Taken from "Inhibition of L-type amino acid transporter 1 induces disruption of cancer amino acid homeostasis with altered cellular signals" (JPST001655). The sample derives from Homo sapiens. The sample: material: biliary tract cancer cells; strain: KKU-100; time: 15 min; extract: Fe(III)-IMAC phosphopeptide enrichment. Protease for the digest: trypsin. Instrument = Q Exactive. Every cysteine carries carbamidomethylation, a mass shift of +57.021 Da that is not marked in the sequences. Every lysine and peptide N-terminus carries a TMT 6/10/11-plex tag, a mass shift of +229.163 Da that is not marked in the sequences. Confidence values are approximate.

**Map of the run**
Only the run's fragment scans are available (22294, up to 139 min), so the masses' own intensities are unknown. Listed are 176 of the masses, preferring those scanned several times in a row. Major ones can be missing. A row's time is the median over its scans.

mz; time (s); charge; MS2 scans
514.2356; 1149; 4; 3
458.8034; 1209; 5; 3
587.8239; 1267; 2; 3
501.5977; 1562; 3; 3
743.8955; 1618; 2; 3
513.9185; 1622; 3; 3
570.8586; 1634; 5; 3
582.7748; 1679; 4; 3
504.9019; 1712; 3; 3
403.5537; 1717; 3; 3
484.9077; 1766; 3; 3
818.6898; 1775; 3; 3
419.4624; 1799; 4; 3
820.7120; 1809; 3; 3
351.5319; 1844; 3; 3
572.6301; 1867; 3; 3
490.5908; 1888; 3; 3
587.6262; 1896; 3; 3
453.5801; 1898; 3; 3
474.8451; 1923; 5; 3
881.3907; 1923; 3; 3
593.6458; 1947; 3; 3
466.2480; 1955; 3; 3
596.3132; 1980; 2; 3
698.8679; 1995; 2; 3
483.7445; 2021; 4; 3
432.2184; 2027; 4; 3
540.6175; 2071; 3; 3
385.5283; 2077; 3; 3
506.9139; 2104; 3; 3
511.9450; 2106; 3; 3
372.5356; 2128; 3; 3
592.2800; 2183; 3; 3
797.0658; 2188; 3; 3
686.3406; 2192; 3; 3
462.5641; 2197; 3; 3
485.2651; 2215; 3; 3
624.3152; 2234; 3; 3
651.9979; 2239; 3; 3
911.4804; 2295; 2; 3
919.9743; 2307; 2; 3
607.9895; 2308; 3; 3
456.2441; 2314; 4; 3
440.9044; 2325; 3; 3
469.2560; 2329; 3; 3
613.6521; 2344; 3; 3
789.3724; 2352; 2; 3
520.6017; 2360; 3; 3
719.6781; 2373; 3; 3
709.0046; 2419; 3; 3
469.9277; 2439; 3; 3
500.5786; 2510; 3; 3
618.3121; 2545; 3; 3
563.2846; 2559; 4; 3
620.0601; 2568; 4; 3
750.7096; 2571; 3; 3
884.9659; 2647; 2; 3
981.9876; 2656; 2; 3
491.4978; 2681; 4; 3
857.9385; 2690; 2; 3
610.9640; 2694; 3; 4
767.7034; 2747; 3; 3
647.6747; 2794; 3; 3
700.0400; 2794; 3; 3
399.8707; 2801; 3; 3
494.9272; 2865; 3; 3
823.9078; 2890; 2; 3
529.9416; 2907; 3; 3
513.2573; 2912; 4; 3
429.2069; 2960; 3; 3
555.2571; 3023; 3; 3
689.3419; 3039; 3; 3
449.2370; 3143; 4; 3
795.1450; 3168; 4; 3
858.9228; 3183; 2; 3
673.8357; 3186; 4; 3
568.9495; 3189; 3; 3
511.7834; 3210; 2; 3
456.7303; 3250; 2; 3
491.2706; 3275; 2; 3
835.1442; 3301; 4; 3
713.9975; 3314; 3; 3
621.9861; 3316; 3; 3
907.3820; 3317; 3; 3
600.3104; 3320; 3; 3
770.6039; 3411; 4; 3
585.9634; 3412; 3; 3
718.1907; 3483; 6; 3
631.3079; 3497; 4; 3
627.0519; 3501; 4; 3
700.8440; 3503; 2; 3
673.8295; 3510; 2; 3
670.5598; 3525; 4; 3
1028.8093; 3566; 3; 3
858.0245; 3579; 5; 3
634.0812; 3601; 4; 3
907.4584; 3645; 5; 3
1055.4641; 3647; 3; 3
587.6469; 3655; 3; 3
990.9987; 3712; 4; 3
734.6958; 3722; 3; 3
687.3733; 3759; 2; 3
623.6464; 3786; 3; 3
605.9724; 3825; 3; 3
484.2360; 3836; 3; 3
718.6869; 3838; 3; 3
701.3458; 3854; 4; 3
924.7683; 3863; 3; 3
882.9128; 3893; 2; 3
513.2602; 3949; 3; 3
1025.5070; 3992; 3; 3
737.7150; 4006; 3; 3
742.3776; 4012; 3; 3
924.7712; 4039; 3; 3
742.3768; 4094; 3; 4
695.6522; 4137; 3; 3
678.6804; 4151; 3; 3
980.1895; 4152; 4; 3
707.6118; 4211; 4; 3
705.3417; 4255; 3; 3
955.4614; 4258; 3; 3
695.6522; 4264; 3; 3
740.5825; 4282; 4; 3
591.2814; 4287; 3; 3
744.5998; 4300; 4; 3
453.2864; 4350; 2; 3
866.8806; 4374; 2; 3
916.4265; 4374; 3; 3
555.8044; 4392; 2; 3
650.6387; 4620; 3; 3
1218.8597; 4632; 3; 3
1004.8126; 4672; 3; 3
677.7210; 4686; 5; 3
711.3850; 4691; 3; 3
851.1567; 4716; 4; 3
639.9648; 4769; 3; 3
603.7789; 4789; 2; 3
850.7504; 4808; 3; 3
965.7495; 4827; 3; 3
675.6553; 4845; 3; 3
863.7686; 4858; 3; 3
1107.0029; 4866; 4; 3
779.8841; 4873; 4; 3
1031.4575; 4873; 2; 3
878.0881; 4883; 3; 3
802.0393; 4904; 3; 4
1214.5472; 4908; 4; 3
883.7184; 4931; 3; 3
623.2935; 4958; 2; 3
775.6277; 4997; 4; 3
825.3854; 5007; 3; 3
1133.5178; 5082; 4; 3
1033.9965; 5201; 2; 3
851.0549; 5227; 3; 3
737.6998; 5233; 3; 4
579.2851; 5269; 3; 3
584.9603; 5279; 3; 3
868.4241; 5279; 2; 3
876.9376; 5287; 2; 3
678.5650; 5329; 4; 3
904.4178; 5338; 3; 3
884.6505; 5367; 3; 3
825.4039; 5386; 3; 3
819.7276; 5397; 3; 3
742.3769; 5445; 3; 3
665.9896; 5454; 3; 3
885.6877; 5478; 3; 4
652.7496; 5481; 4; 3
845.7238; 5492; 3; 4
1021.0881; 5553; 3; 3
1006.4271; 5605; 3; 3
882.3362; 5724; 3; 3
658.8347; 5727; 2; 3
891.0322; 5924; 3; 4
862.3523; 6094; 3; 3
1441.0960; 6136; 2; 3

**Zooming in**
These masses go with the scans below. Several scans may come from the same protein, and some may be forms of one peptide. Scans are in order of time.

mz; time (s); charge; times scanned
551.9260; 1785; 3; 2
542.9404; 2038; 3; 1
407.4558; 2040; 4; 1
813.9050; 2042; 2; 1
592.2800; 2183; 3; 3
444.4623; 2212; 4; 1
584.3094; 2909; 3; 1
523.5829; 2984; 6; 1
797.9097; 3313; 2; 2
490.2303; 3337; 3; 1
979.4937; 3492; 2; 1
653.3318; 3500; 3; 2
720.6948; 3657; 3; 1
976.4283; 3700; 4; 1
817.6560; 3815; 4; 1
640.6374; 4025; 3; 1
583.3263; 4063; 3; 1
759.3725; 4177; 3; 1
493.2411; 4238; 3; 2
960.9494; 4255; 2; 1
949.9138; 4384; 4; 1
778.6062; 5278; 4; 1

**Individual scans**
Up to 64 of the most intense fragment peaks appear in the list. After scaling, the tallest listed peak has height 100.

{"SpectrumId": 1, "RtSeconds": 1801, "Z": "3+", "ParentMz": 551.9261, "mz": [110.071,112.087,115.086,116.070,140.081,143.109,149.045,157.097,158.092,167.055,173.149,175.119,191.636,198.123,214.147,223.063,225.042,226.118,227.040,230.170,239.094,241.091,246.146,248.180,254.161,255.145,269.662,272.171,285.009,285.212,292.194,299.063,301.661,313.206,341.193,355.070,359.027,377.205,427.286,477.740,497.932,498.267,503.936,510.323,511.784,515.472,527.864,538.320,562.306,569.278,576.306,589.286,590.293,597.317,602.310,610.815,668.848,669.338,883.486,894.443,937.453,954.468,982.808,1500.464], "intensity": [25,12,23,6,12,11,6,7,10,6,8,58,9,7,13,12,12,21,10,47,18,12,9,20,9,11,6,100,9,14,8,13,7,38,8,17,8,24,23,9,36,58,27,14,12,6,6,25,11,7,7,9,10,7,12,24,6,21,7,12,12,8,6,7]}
ID: M[Oxidation]PQPSSGRES[Phospho]PR
Chance of being right: 0.85
Peak identities: y1 at 175.119, y2 at 272.171, b1 at 377.205, b3 at 602.310, y1-NH3 at 158.092, y2-H2O at 254.161, y2-NH3 at 255.145, y3-H3PO4 at 341.193, y9-H3PO4 at 954.468, y9-H3PO4^2+ at 477.740, y11-H3PO4^2+ at 590.293, b3-CH4SO at 538.320, Imm-R-NH3 at 112.087, tag ion at 230.170

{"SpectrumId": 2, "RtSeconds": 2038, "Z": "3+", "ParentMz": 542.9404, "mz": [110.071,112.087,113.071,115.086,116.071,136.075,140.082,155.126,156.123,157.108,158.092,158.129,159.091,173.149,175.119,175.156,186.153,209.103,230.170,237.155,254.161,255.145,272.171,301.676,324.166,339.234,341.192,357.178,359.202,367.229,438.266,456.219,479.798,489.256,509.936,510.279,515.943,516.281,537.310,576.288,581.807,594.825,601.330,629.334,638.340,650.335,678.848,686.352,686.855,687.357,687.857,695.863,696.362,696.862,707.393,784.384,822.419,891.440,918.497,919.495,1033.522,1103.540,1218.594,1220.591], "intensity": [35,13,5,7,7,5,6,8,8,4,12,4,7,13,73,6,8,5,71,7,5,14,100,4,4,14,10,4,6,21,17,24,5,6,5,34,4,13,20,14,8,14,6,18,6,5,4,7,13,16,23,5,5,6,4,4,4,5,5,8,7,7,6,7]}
ID: HAYKDDS[Phospho]PR
Chance of being right: 0.99
Peak identities: y1 at 175.119, y2 at 272.171, b1 at 367.229, b2 at 438.266, b3 at 601.330, b4^2+ at 479.798, b5^2+ at 537.310, b6^2+ at 594.825, y1-H2O at 157.108, y1-NH3 at 158.092, y2-H2O at 254.161, y2-NH3 at 255.145, y3-H3PO4 at 341.192, y4-H3PO4 at 456.219, y8-H3PO4^2+ at 581.807, b7-H3PO4^2+ at 629.334, a1 at 339.234, prec-H3PO4^3+ at 510.279, AYKD internal at 707.393, Imm-H at 110.071, Imm-R-NH3 at 112.087, Imm-Y at 136.075, tag ion at 230.170

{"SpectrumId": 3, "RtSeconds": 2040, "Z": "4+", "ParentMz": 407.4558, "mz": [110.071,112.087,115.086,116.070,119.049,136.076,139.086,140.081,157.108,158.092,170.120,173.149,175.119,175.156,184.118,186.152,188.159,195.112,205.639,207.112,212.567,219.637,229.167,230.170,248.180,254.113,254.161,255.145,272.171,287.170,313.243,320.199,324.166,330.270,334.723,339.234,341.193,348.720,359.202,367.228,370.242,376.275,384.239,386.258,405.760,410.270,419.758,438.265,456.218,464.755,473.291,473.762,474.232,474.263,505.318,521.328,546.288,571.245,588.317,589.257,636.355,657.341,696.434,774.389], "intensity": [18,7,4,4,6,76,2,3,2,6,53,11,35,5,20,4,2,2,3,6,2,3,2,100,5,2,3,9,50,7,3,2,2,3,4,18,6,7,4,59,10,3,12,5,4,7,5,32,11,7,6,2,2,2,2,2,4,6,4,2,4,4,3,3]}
The same neutral mass as scan 2, in a different charge state and at about the same time. The peaks in common include that scan's b1, b2, y1 and y2.
ID: HAYKDDS[Phospho]PR
Chance of being right: 0.80
Next best: HAY[Phospho]KDDSPR [0.20]
Peak identities for the leading candidate: y1 at 175.119, y2 at 272.171, b1 at 367.228, b1^2+ at 184.118, b2 at 438.265, b2^2+ at 219.637, b4^3+ at 320.199, y1-H2O at 157.108, y1-NH3 at 158.092, y2-H2O at 254.161, y2-NH3 at 255.145, y3-H3PO4 at 341.193, y4-H3PO4 at 456.218, y5-H3PO4 at 571.245, y6-H3PO4^2+ at 464.755, y7-H3PO4^2+ at 546.288, a1 at 339.234, a2 at 410.270, KD internal at 473.291, YK internal at 521.328, KDD internal at 588.317, YKD internal at 636.355, Imm-H at 110.071, Imm-R-NH3 at 112.087, Imm-Y at 136.076, tag ion at 230.170

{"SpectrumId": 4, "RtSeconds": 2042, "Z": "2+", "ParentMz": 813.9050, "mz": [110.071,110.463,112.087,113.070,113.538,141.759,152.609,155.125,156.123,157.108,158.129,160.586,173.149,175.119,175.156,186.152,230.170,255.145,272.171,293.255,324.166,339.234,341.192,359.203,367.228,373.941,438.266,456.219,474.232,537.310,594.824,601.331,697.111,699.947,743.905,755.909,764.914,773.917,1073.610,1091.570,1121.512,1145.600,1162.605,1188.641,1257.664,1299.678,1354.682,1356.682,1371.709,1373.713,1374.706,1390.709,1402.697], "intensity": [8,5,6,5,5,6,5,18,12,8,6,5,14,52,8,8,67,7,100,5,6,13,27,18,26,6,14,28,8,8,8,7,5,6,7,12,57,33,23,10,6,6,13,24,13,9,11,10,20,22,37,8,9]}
The same neutral mass as scan 2, in a different charge state and at about the same time. The peaks in common include scan 2's b1, b2, b3, b5^2+, b6^2+, y1 and y2.
ID: HAYKDDS[Phospho]PR
Chance of being right: 0.99
Peak identities: y1 at 175.119, y2 at 272.171, b1 at 367.228, b2 at 438.266, b3 at 601.331, b5 at 1073.610, b5^2+ at 537.310, b6 at 1188.641, b6^2+ at 594.824, y1-H2O at 157.108, y2-NH3 at 255.145, y3-H3PO4 at 341.192, y4-H3PO4 at 456.219, y7-H3PO4 at 1091.570, y8-H3PO4 at 1162.605, b7-H3PO4 at 1257.664, a1 at 339.234, prec-H3PO4^2+ at 764.914, Imm-H at 110.071, Imm-R-NH3 at 112.087, tag ion at 230.170

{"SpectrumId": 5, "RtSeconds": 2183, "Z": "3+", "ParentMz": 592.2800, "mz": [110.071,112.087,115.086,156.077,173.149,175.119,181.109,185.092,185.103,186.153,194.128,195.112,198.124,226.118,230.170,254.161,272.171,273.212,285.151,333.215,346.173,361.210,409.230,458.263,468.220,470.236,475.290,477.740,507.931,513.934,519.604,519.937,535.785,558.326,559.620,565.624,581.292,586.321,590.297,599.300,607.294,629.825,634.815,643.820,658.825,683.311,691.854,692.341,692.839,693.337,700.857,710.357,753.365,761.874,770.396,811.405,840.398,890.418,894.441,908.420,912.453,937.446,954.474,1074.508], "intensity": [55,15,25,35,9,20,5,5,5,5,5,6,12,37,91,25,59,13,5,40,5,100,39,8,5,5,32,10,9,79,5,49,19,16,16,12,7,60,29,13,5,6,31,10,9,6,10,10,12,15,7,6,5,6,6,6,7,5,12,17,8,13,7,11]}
ID: MPQPSSGRES[Phospho]PRH
Chance of being right: 0.99
Peak identities: y1 at 156.077, y3 at 409.230, b1 at 361.210, b2 at 458.263, b3 at 586.321, b8^2+ at 535.785, y5-H3PO4 at 607.294, y12-H3PO4^2+ at 658.825, b10-H3PO4^2+ at 634.815, a1 at 333.215, a3 at 558.326, prec-H3PO4^3+ at 559.620, Imm-H at 110.071, Imm-R-NH3 at 112.087, tag ion at 230.170

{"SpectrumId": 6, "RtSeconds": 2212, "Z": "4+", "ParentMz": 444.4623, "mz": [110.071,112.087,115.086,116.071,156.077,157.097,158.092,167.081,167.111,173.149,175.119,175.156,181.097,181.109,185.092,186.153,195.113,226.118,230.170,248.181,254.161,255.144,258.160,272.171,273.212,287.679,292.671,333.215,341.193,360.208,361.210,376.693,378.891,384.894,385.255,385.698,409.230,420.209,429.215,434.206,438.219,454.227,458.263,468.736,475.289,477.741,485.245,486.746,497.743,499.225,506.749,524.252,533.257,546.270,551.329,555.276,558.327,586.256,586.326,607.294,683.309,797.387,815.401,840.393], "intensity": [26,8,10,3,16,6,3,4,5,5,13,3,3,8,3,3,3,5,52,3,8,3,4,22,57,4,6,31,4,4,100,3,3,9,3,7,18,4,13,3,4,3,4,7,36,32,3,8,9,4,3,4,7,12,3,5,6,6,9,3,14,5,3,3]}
Same neutral mass as scan 5, at another charge and at about the same time. Shared peaks include that scan's b1, b2, b3, y1 and y3.
ID: MPQPSSGRES[Phospho]PRH
Chance of being right: 0.90
Next best: MPQPSS[Phospho]GRESPRH [0.10]
Peak identities for the leading candidate: y1 at 156.077, y3 at 409.230, b1 at 361.210, b2 at 458.263, b3 at 586.326, y5-H3PO4 at 607.294, y8-H3PO4^2+ at 454.227, y9-H3PO4^2+ at 497.743, y10-H3PO4^2+ at 546.270, y10-H2O^2+ at 586.256, a1 at 333.215, a3 at 558.327, PSSGR internal at 485.245, Imm-H at 110.071, Imm-R-NH3 at 112.087, tag ion at 230.170

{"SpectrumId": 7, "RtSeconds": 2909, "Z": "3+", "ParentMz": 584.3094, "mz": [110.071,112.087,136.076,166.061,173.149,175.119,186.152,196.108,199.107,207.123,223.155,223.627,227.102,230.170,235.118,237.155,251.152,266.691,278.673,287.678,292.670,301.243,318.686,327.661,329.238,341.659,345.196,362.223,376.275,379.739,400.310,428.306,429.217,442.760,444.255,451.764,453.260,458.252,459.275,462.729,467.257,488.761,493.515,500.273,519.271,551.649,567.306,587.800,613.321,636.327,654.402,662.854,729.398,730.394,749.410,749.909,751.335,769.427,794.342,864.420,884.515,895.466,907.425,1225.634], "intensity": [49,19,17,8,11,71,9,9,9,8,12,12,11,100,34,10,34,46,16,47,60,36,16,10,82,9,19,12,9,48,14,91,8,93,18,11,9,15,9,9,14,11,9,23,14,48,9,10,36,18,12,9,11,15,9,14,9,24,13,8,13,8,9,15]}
ID: VVPEDGS[Phospho]PEKR
Chance of being right: 0.99
Peak identities: y1 at 175.119, y2^2+ at 266.691, y4^2+ at 379.739, b1 at 329.238, b2 at 428.306, b4 at 654.402, b5 at 769.427, y6-H3PO4 at 884.515, y6-H3PO4^2+ at 442.760, y7-H3PO4^2+ at 500.273, y9-H3PO4 at 1225.634, y9-H3PO4^2+ at 613.321, y10-H3PO4^2+ at 662.854, b7-H3PO4 at 895.466, a1 at 301.243, a2 at 400.310, prec-H3PO4^3+ at 551.649, PE-CO internal at 199.107, PE internal at 227.102, Imm-R-NH3 at 112.087, tag ion at 230.170

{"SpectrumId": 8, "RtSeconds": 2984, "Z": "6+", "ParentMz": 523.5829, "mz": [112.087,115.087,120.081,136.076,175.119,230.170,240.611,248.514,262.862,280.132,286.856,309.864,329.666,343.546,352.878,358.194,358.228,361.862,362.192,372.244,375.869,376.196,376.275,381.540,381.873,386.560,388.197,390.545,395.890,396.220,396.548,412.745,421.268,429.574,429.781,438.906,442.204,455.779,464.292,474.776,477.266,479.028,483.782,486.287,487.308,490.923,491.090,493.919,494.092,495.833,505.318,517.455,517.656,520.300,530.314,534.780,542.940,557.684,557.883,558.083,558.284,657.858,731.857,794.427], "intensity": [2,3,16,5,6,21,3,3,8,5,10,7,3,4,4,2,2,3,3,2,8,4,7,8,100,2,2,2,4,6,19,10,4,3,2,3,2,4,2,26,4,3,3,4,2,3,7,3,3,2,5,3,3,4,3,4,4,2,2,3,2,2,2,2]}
ID: no peptide assigned

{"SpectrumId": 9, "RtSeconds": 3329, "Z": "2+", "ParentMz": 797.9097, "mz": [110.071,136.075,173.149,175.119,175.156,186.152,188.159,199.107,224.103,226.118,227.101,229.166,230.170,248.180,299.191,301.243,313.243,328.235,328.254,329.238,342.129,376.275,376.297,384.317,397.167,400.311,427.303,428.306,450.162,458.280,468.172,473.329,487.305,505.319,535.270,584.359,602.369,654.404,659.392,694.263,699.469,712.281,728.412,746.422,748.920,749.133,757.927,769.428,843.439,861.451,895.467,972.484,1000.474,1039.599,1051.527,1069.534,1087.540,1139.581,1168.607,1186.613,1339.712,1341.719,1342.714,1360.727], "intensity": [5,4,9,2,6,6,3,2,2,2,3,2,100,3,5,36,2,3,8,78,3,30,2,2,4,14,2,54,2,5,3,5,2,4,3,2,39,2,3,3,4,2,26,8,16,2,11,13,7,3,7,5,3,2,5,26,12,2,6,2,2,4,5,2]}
Compared with scan 7, this peptide measures about 156.10 Da lighter. Shared peaks include scan 7's b1, b2, b4 and b5.
ID: VVPEDGS[Phospho]PEK
Chance of being right: 0.99
Peak identities: y1 at 376.275, y2 at 505.319, y3 at 602.369, b1 at 329.238, b2 at 428.306, b4 at 654.404, b5 at 769.428, y2-H2O at 487.305, y3-H2O at 584.359, y5-H3PO4 at 728.412, y6-H3PO4 at 843.439, y7-H3PO4 at 972.484, y8-H3PO4 at 1069.534, y8-H3PO4^2+ at 535.270, y9-H3PO4 at 1168.607, b7-H3PO4 at 895.467, a1 at 301.243, a2 at 400.311, prec-H3PO4^2+ at 748.920, PE-CO internal at 199.107, PE internal at 227.101, PED internal at 342.129, tag ion at 230.170

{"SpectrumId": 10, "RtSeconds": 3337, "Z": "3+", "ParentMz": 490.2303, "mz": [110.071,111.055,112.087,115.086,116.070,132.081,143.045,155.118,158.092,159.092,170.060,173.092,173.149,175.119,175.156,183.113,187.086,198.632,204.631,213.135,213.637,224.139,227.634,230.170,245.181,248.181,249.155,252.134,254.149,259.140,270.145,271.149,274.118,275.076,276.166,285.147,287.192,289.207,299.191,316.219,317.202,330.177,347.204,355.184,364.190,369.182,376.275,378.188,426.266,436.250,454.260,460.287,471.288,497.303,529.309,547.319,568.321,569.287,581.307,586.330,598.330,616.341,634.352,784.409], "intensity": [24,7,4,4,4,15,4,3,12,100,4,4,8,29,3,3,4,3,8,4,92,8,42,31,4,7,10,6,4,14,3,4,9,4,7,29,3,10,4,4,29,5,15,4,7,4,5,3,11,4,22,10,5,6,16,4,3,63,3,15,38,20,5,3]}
ID: SHDWS[Phospho]SLATR
Chance of being right: 0.55
Next best: SHDWSS[Phospho]LATR [0.40]
Peak identities for the leading candidate: y1 at 175.119, y2 at 276.166, y3 at 347.204, y4 at 460.287, y5 at 547.319, b1 at 317.202, b2 at 454.260, b2^2+ at 227.634, b3 at 569.287, b3^2+ at 285.147, b4^2+ at 378.188, y1-NH3 at 158.092, y2-NH3 at 259.140, y3-NH3 at 330.177, y5-H2O at 529.309, y6-H3PO4 at 616.341, b2-H2O at 436.250, b4-H2O^2+ at 369.182, a1 at 289.207, a2 at 426.266, AT internal at 173.092, Imm-H at 110.071, Imm-R-NH3 at 112.087, Imm-W at 159.092, tag ion at 230.170

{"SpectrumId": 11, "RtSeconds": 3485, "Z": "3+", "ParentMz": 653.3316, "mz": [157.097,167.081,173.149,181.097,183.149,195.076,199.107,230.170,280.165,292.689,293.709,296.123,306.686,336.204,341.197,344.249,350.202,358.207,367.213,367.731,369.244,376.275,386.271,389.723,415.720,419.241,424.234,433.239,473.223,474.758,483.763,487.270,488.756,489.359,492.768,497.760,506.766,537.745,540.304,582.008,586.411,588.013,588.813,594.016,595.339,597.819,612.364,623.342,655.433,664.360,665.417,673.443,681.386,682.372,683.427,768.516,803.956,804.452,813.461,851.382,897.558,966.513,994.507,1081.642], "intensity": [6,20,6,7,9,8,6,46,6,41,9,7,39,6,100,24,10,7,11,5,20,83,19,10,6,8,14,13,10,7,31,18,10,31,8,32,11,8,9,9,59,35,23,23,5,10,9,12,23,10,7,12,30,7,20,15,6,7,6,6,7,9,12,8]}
ID: RPES[Phospho]PSEIS[Phospho]PIK
Chance of being right: 0.98
Peak identities: y1 at 376.275, y2 at 489.359, y3 at 586.411, y3^2+ at 293.709, b1 at 386.271, b3 at 612.364, b3^2+ at 306.686, y4-H3PO4 at 655.433, y5-H3PO4 at 768.516, y6-H3PO4 at 897.558, y8-H3PO4 at 1081.642, b3-NH3 at 595.339, b4-H3PO4 at 681.386, b4-H3PO4^2+ at 341.197, b5-H3PO4^2+ at 389.723, b6-H3PO4^2+ at 433.239, b6-H2O^2+ at 473.223, b7-H3PO4 at 994.507, b7-H3PO4^2+ at 497.760, b7-H2O^2+ at 537.745, tag ion at 230.170

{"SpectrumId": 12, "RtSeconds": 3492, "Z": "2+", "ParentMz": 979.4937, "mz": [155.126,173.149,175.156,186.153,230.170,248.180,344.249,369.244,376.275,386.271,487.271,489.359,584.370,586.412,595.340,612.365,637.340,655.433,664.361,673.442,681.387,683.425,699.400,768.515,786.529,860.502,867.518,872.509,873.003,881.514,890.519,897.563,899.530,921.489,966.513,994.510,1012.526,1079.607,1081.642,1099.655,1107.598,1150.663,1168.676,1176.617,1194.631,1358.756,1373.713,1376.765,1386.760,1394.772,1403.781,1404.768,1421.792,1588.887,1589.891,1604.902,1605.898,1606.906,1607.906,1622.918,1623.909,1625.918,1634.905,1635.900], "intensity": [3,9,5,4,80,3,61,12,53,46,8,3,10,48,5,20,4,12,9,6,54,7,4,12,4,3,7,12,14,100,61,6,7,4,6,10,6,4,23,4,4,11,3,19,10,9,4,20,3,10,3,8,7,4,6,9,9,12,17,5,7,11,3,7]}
Same neutral mass as scan 11, in a different charge state and at about the same time. The peaks in common include that scan's b1, b3, y1, y2 and y3.
ID: RPES[Phospho]PSEIS[Phospho]PIK
Chance of being right: 0.90
Next best: RPESPS[Phospho]EIS[Phospho]PIK [0.05]
Peak identities for the leading candidate: y1 at 376.275, y2 at 489.359, y3 at 586.412, b1 at 386.271, b3 at 612.365, y4-H3PO4 at 655.433, y5-H3PO4 at 768.515, y6-H3PO4 at 897.563, y8-H3PO4 at 1081.642, b3-NH3 at 595.340, b4-H3PO4 at 681.387, b7-H3PO4 at 994.510, b8-H3PO4 at 1107.598, a3 at 584.370, tag ion at 230.170

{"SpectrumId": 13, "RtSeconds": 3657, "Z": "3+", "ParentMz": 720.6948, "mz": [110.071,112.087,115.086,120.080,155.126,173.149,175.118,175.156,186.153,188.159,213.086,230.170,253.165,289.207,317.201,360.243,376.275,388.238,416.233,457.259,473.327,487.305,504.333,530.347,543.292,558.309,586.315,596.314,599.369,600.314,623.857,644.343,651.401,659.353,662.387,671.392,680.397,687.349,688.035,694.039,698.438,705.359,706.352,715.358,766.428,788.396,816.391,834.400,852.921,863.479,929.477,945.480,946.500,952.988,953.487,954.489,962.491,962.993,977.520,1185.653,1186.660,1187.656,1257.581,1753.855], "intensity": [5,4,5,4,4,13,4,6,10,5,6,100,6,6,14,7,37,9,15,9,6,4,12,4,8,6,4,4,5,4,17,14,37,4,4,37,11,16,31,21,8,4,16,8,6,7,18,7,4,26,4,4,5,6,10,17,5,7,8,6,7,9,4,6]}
ID: SAS[Phospho]TEELRNPDFQK
Chance of being right: 0.70
Next best: SAST[Phospho]EELRNPDFQK [0.25]
Peak identities for the leading candidate: y1 at 376.275, y2 at 504.333, y3 at 651.401, y4 at 766.428, y5 at 863.479, y6 at 977.520, y8^2+ at 623.857, b1 at 317.201, b2 at 388.238, y2-NH3 at 487.305, b3-H3PO4 at 457.259, b4-H3PO4 at 558.309, b5-H3PO4 at 687.349, b6-H3PO4 at 816.391, b7-H3PO4 at 929.477, b8-H3PO4^2+ at 543.292, b9-H3PO4^2+ at 600.314, b11-H3PO4^2+ at 706.352, a1 at 289.207, a2 at 360.243, prec-H3PO4^3+ at 688.035, PD internal at 213.086, Imm-R-NH3 at 112.087, Imm-F at 120.080, tag ion at 230.170

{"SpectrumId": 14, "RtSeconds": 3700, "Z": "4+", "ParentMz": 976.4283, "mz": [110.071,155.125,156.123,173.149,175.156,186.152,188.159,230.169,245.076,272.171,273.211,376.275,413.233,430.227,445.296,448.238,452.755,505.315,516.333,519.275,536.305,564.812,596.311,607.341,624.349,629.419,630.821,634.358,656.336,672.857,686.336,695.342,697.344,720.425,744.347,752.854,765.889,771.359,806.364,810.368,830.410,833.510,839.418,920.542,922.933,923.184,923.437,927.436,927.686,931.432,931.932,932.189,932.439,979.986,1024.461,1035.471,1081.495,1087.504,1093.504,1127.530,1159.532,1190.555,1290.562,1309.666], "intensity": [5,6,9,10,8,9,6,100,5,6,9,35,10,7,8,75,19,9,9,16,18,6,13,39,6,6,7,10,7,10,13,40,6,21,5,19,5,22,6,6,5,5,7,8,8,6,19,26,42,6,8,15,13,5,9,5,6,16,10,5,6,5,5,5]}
ID: not identified

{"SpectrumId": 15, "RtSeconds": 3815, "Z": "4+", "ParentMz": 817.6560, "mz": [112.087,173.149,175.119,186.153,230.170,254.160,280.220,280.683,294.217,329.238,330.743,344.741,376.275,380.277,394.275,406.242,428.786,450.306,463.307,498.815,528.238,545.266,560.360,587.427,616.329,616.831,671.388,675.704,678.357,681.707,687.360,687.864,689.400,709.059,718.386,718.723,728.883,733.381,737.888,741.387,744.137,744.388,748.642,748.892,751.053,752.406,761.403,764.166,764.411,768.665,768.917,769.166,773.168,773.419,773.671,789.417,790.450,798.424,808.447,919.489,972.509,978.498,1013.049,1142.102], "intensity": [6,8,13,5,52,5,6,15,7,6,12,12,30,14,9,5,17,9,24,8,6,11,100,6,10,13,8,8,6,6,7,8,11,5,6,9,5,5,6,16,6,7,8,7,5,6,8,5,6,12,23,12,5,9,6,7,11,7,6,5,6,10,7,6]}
ID: KTVS[Phospho]ASES[Phospho]EDRLVAEQETEPSK
Chance of being right: 0.50
Next best: KTVS[Phospho]AS[Phospho]ESEDRLVAEQETEPSK [0.45]
Peak identities for the leading candidate: y1 at 376.275, y2 at 463.307, y3 at 560.360, y3^2+ at 280.683, y4 at 689.400, y5 at 790.450, y6 at 919.489, y12^2+ at 808.447, b1 at 587.427, b1^2+ at 294.217, b2^2+ at 344.741, b3^2+ at 394.275, y4-H2O at 671.388, y5-NH3 at 773.419, b4-H3PO4^2+ at 428.786, Imm-R-NH3 at 112.087, tag ion at 230.170

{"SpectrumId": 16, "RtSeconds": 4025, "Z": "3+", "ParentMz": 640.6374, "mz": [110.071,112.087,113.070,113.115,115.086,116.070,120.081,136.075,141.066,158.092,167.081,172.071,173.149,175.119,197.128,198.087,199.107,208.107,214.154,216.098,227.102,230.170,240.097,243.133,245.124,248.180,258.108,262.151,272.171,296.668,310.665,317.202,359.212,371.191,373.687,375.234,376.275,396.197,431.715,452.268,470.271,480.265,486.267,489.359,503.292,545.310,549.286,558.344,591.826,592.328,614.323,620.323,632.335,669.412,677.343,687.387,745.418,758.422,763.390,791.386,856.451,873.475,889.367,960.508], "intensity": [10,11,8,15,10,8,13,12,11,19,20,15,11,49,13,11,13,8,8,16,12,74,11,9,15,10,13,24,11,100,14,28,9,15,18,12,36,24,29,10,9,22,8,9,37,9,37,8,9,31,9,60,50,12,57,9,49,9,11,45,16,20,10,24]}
ID: SYS[Phospho]AGNASQLEQLSR
Chance of being right: 0.99
Peak identities: y1 at 175.119, y2 at 262.151, y3 at 375.234, y4 at 503.292, y5 at 632.335, y6 at 745.418, y7 at 873.475, y8 at 960.508, b1 at 317.202, b2 at 480.265, b6 at 889.367, y1-NH3 at 158.092, y2-NH3 at 245.124, y4-NH3 at 486.267, y5-H2O at 614.323, y7-NH3 at 856.451, b3-H3PO4 at 549.286, b4-H3PO4 at 620.323, b5-H3PO4 at 677.343, b6-H3PO4 at 791.386, a2 at 452.268, GN internal at 172.071, SQ-H2O internal at 198.087, SQ internal at 216.098, EQ-H2O internal at 240.097, LE internal at 243.133, EQ internal at 258.108, QLE internal at 371.191, Imm-R-NH3 at 112.087, Imm-Y at 136.075, tag ion at 230.170

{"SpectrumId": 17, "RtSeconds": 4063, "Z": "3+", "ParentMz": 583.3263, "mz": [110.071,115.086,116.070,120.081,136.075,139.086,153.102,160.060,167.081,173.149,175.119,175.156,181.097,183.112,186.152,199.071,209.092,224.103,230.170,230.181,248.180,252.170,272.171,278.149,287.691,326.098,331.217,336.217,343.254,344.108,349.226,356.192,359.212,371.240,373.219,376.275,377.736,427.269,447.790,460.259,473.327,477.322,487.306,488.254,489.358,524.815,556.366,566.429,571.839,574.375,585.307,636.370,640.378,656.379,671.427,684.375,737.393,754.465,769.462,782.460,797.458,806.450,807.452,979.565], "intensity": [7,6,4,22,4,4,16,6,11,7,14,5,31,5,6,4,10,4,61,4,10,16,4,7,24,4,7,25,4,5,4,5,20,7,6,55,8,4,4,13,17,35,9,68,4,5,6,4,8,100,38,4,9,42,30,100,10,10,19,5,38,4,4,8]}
ID: EEPVIVT[Phospho]PPTK
Chance of being right: 0.99
Peak identities: y1 at 376.275, y2 at 477.322, y3 at 574.375, y3^2+ at 287.691, y4 at 671.427, y4^2+ at 336.217, b1 at 359.212, b2 at 488.254, b3 at 585.307, b4 at 684.375, b5 at 797.458, y3-H2O at 556.366, y5-H3PO4 at 754.465, y5-H3PO4^2+ at 377.736, y6-H3PO4^2+ at 427.269, b7-H3PO4 at 979.565, a1 at 331.217, a2 at 460.259, a4 at 656.379, a5 at 769.462, tag ion at 230.170

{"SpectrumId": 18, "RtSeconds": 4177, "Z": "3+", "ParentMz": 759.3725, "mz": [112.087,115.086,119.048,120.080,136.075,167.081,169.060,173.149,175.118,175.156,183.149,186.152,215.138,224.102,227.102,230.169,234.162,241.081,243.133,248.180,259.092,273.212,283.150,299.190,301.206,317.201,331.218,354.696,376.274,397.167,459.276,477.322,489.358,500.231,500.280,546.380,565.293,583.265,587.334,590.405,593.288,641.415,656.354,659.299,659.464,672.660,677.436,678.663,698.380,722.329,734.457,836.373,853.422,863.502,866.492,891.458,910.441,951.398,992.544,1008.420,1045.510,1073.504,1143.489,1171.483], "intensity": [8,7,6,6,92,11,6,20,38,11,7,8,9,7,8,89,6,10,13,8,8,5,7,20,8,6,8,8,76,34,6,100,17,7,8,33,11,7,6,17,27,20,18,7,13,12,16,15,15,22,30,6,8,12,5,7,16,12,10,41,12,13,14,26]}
ID: S[Phospho]PVENDGYIEEGSITK
Chance of being right: 0.99
Peak identities: y1 at 376.274, y2 at 477.322, y3 at 590.405, y4 at 677.436, y5 at 734.457, y6 at 863.502, y7 at 992.544, b1 at 397.167, b3 at 593.288, b4 at 722.329, b5 at 836.373, b6 at 951.398, b7 at 1008.420, b8 at 1171.483, b6-H3PO4 at 853.422, b7-H3PO4 at 910.441, b8-H3PO4 at 1073.504, a3 at 565.293, a8 at 1143.489, IT internal at 215.138, EE-H2O internal at 241.081, IE internal at 243.133, EE internal at 259.092, Imm-Y at 136.075, tag ion at 230.169

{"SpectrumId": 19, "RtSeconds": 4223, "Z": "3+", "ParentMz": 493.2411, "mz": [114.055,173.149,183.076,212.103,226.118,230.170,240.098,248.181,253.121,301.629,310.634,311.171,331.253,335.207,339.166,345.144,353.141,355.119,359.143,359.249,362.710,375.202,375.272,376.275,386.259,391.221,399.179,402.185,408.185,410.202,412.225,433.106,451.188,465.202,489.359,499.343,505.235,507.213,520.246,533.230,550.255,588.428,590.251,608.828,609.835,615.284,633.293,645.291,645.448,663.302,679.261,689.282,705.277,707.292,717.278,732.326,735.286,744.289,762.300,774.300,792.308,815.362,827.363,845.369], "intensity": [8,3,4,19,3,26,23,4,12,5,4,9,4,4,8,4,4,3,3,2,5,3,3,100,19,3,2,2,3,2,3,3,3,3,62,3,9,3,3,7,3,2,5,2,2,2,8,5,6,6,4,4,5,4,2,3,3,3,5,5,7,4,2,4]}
ID: unidentified

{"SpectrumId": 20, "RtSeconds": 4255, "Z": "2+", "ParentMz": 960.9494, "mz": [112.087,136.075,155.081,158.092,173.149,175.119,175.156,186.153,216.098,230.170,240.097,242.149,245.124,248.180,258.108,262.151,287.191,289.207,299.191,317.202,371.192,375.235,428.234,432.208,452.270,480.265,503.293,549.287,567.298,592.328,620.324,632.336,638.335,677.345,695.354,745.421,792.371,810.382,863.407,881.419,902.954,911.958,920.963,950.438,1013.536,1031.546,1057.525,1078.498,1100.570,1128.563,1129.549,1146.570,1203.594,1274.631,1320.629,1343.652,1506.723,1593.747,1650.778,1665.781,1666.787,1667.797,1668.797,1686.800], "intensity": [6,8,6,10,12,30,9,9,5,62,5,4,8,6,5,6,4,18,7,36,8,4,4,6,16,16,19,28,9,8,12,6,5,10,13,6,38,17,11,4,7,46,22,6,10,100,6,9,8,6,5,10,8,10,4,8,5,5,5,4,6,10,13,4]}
Compared with scan 16, the neutral mass is about 0.99 Da heavier. Shared peaks include scan 16's b1, b2, y1, y2, y3, y4, y5 and y6.
ID: SYSAGN[Deamidated]AS[Phospho]QLEQLSR
Chance of being right: 0.90
Peak identities: y1 at 175.119, y2 at 262.151, y3 at 375.235, y4 at 503.293, y5 at 632.336, y6 at 745.421, b1 at 317.202, b2 at 480.265, b3 at 567.298, b4 at 638.335, b5 at 695.354, b6 at 810.382, b7 at 881.419, y1-NH3 at 158.092, y2-NH3 at 245.124, y7-H2O^2+ at 428.234, y9-H3PO4 at 1013.536, y10-H3PO4 at 1128.563, y13-H3PO4 at 1343.652, y14-H3PO4 at 1506.723, b3-H2O at 549.287, b4-H2O at 620.324, b5-H2O at 677.345, b6-H2O at 792.371, b7-H2O at 863.407, b8-H3PO4 at 950.438, b9-H3PO4 at 1078.498, b11-H3PO4 at 1320.629, a1 at 289.207, a2 at 452.270, prec-H3PO4^2+ at 911.958, SAG internal at 216.098, EQ-H2O internal at 240.097, QL internal at 242.149, EQ internal at 258.108, QLE internal at 371.192, Imm-R-NH3 at 112.087, Imm-Y at 136.075, tag ion at 230.170

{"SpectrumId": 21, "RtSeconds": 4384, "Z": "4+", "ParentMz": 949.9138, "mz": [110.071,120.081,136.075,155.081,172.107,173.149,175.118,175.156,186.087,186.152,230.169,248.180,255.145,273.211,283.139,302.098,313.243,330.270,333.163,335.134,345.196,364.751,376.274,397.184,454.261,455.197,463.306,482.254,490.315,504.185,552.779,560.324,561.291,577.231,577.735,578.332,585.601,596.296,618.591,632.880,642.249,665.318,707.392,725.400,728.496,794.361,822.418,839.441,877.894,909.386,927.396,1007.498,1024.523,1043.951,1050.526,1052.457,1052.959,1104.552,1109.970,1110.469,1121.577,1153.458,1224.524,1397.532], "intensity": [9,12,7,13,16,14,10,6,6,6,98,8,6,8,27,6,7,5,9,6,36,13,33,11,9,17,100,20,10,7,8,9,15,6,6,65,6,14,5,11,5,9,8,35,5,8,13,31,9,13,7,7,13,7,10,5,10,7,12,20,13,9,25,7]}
ID: DHNS[Phospho]EDEDEDKYADDIDMPGQNFDSK
Chance of being right: 0.99
Peak identities: y1 at 376.274, y2 at 463.306, y3 at 578.332, y4 at 725.400, y5 at 839.441, y7 at 1024.523, y8 at 1121.577, y8^2+ at 561.291, b1 at 345.196, b2 at 482.254, b3 at 596.296, b6^2+ at 504.185, y3-H2O at 560.324, y4-H2O at 707.392, y5-NH3 at 822.418, y7-NH3 at 1007.498, y8-NH3 at 1104.552, y8-NH3^2+ at 552.779, b4-H3PO4 at 665.318, b4-H3PO4^2+ at 333.163, b5-H3PO4 at 794.361, b6-H3PO4 at 909.386, b6-H3PO4^2+ at 455.197, b8-H3PO4 at 1153.458, b8-H3PO4^2+ at 577.231, b10-H3PO4 at 1397.532, b11-H3PO4^2+ at 877.894, b14-H3PO4^2+ at 1052.457, b15-H3PO4^2+ at 1109.970, a2 at 454.261, PG internal at 155.081, GQ internal at 186.087, PGQ internal at 283.139, ADD internal at 302.098, PGQN internal at 397.184, Imm-H at 110.071, Imm-F at 120.081, Imm-Y at 136.075, tag ion at 230.169, b8-H3PO4^2+ isotope at 577.735, b14-H3PO4^2+ isotope at 1052.959, b15-H3PO4^2+ isotope at 1110.469

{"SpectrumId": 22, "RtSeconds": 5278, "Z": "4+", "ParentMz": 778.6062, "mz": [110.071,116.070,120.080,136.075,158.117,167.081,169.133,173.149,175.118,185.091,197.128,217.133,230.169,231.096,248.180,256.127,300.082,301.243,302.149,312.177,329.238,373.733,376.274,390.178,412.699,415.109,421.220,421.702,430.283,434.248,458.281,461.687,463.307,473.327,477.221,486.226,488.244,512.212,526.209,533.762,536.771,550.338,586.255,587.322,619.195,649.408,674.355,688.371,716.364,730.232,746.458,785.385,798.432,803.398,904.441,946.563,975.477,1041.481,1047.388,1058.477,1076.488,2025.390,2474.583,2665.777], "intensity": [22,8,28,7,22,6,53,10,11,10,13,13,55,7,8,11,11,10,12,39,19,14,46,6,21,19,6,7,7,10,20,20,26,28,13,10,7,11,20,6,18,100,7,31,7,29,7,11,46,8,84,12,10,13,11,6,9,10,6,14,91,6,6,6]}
ID: VEEESTGDPFGFDS[Phospho]DDESLPVSSK
Chance of being right: 0.85
Next best: VEEESTGDPFGFDSDDES[Phospho]LPVSSK [0.10]
Peak identities for the leading candidate: y1 at 376.274, y2 at 463.307, y3 at 550.338, y4 at 649.408, y5 at 746.458, y5^2+ at 373.733, b1 at 329.238, b2 at 458.281, b3 at 587.322, b4 at 716.364, b5 at 803.398, b6 at 904.441, b8 at 1076.488, b5-H2O at 785.385, b8-H2O at 1058.477, a1 at 301.243, a4 at 688.371, PV-CO internal at 169.133, PV internal at 197.128, PFG internal at 302.149, Imm-F at 120.080, tag ion at 230.169

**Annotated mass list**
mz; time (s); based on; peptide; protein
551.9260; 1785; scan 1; M[Oxidation]PQPSSGRES[Phospho]PR; NDUFV3 (or a close relative)
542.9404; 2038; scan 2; HAYKDDS[Phospho]PR; AKAP17A
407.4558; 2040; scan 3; HAYKDDS[Phospho]PR (site uncertain); AKAP17A
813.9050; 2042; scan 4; HAYKDDS[Phospho]PR; AKAP17A
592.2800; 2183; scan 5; MPQPSSGRES[Phospho]PRH; NDUFV3 (or a close relative)
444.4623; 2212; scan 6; MPQPSSGRES[Phospho]PRH (site uncertain); NDUFV3 (or a close relative)
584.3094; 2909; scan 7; VVPEDGS[Phospho]PEKR; AKAP17A
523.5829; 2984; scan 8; unassigned; -
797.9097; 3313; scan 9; VVPEDGS[Phospho]PEK; AKAP17A
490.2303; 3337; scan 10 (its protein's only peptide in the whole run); SHDWS[Phospho]SLATR (site uncertain); CUL7 (rests on one peptide)
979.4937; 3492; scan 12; RPES[Phospho]PSEIS[Phospho]PIK (site uncertain); WAPL
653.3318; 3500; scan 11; RPES[Phospho]PSEIS[Phospho]PIK; WAPL
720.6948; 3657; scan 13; SAS[Phospho]TEELRNPDFQK (site uncertain); KANK1
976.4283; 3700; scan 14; unassigned; -
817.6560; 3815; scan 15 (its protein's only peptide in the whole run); KTVS[Phospho]ASES[Phospho]EDRLVAEQETEPSK (site uncertain); CCPG1 (rests on one peptide)
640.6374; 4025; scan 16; SYS[Phospho]AGNASQLEQLSR; KANK1
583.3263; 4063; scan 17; EEPVIVT[Phospho]PPTK; SKA3
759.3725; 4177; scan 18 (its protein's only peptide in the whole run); S[Phospho]PVENDGYIEEGSITK; SCML1 (rests on one peptide)
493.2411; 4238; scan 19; unassigned; -
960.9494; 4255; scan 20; SYSAGN[Deamidated]AS[Phospho]QLEQLSR; KANK1
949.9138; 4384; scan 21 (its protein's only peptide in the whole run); DHNS[Phospho]EDEDEDKYADDIDMPGQNFDSK; SLU7 (rests on one peptide)
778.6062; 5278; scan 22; VEEESTGDPFGFDS[Phospho]DDESLPVSSK (site uncertain); WAPL

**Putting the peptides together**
- Scans 1, 5 and 6: 2 peptides of Isoform 2 of NADH dehydrogenase [ubiquinone] flavoprotein 3, mitochondrial (NDUFV3, P56181-2). These scans cover residues 461-473 of its 473 residues. Each could also come from a close relative.
- Scans 2, 3, 4, 7 and 9: 3 peptides of A-kinase anchor protein 17A (AKAP17A, Q02040). These scans cover residues 531-541 and 627-635 of its 695 residues.
- Scans 11, 12 and 22: 2 peptides of Wings apart-like protein homolog (WAPL, Q7Z5K2). These scans cover residues 64-87 and 218-229 of its 1190 residues.
- Scans 13, 16 and 20: 2 peptides of KN motif and ankyrin repeat domain-containing protein 1 (KANK1, Q14678). These scans cover residues 323-337 and 879-892 of its 1352 residues.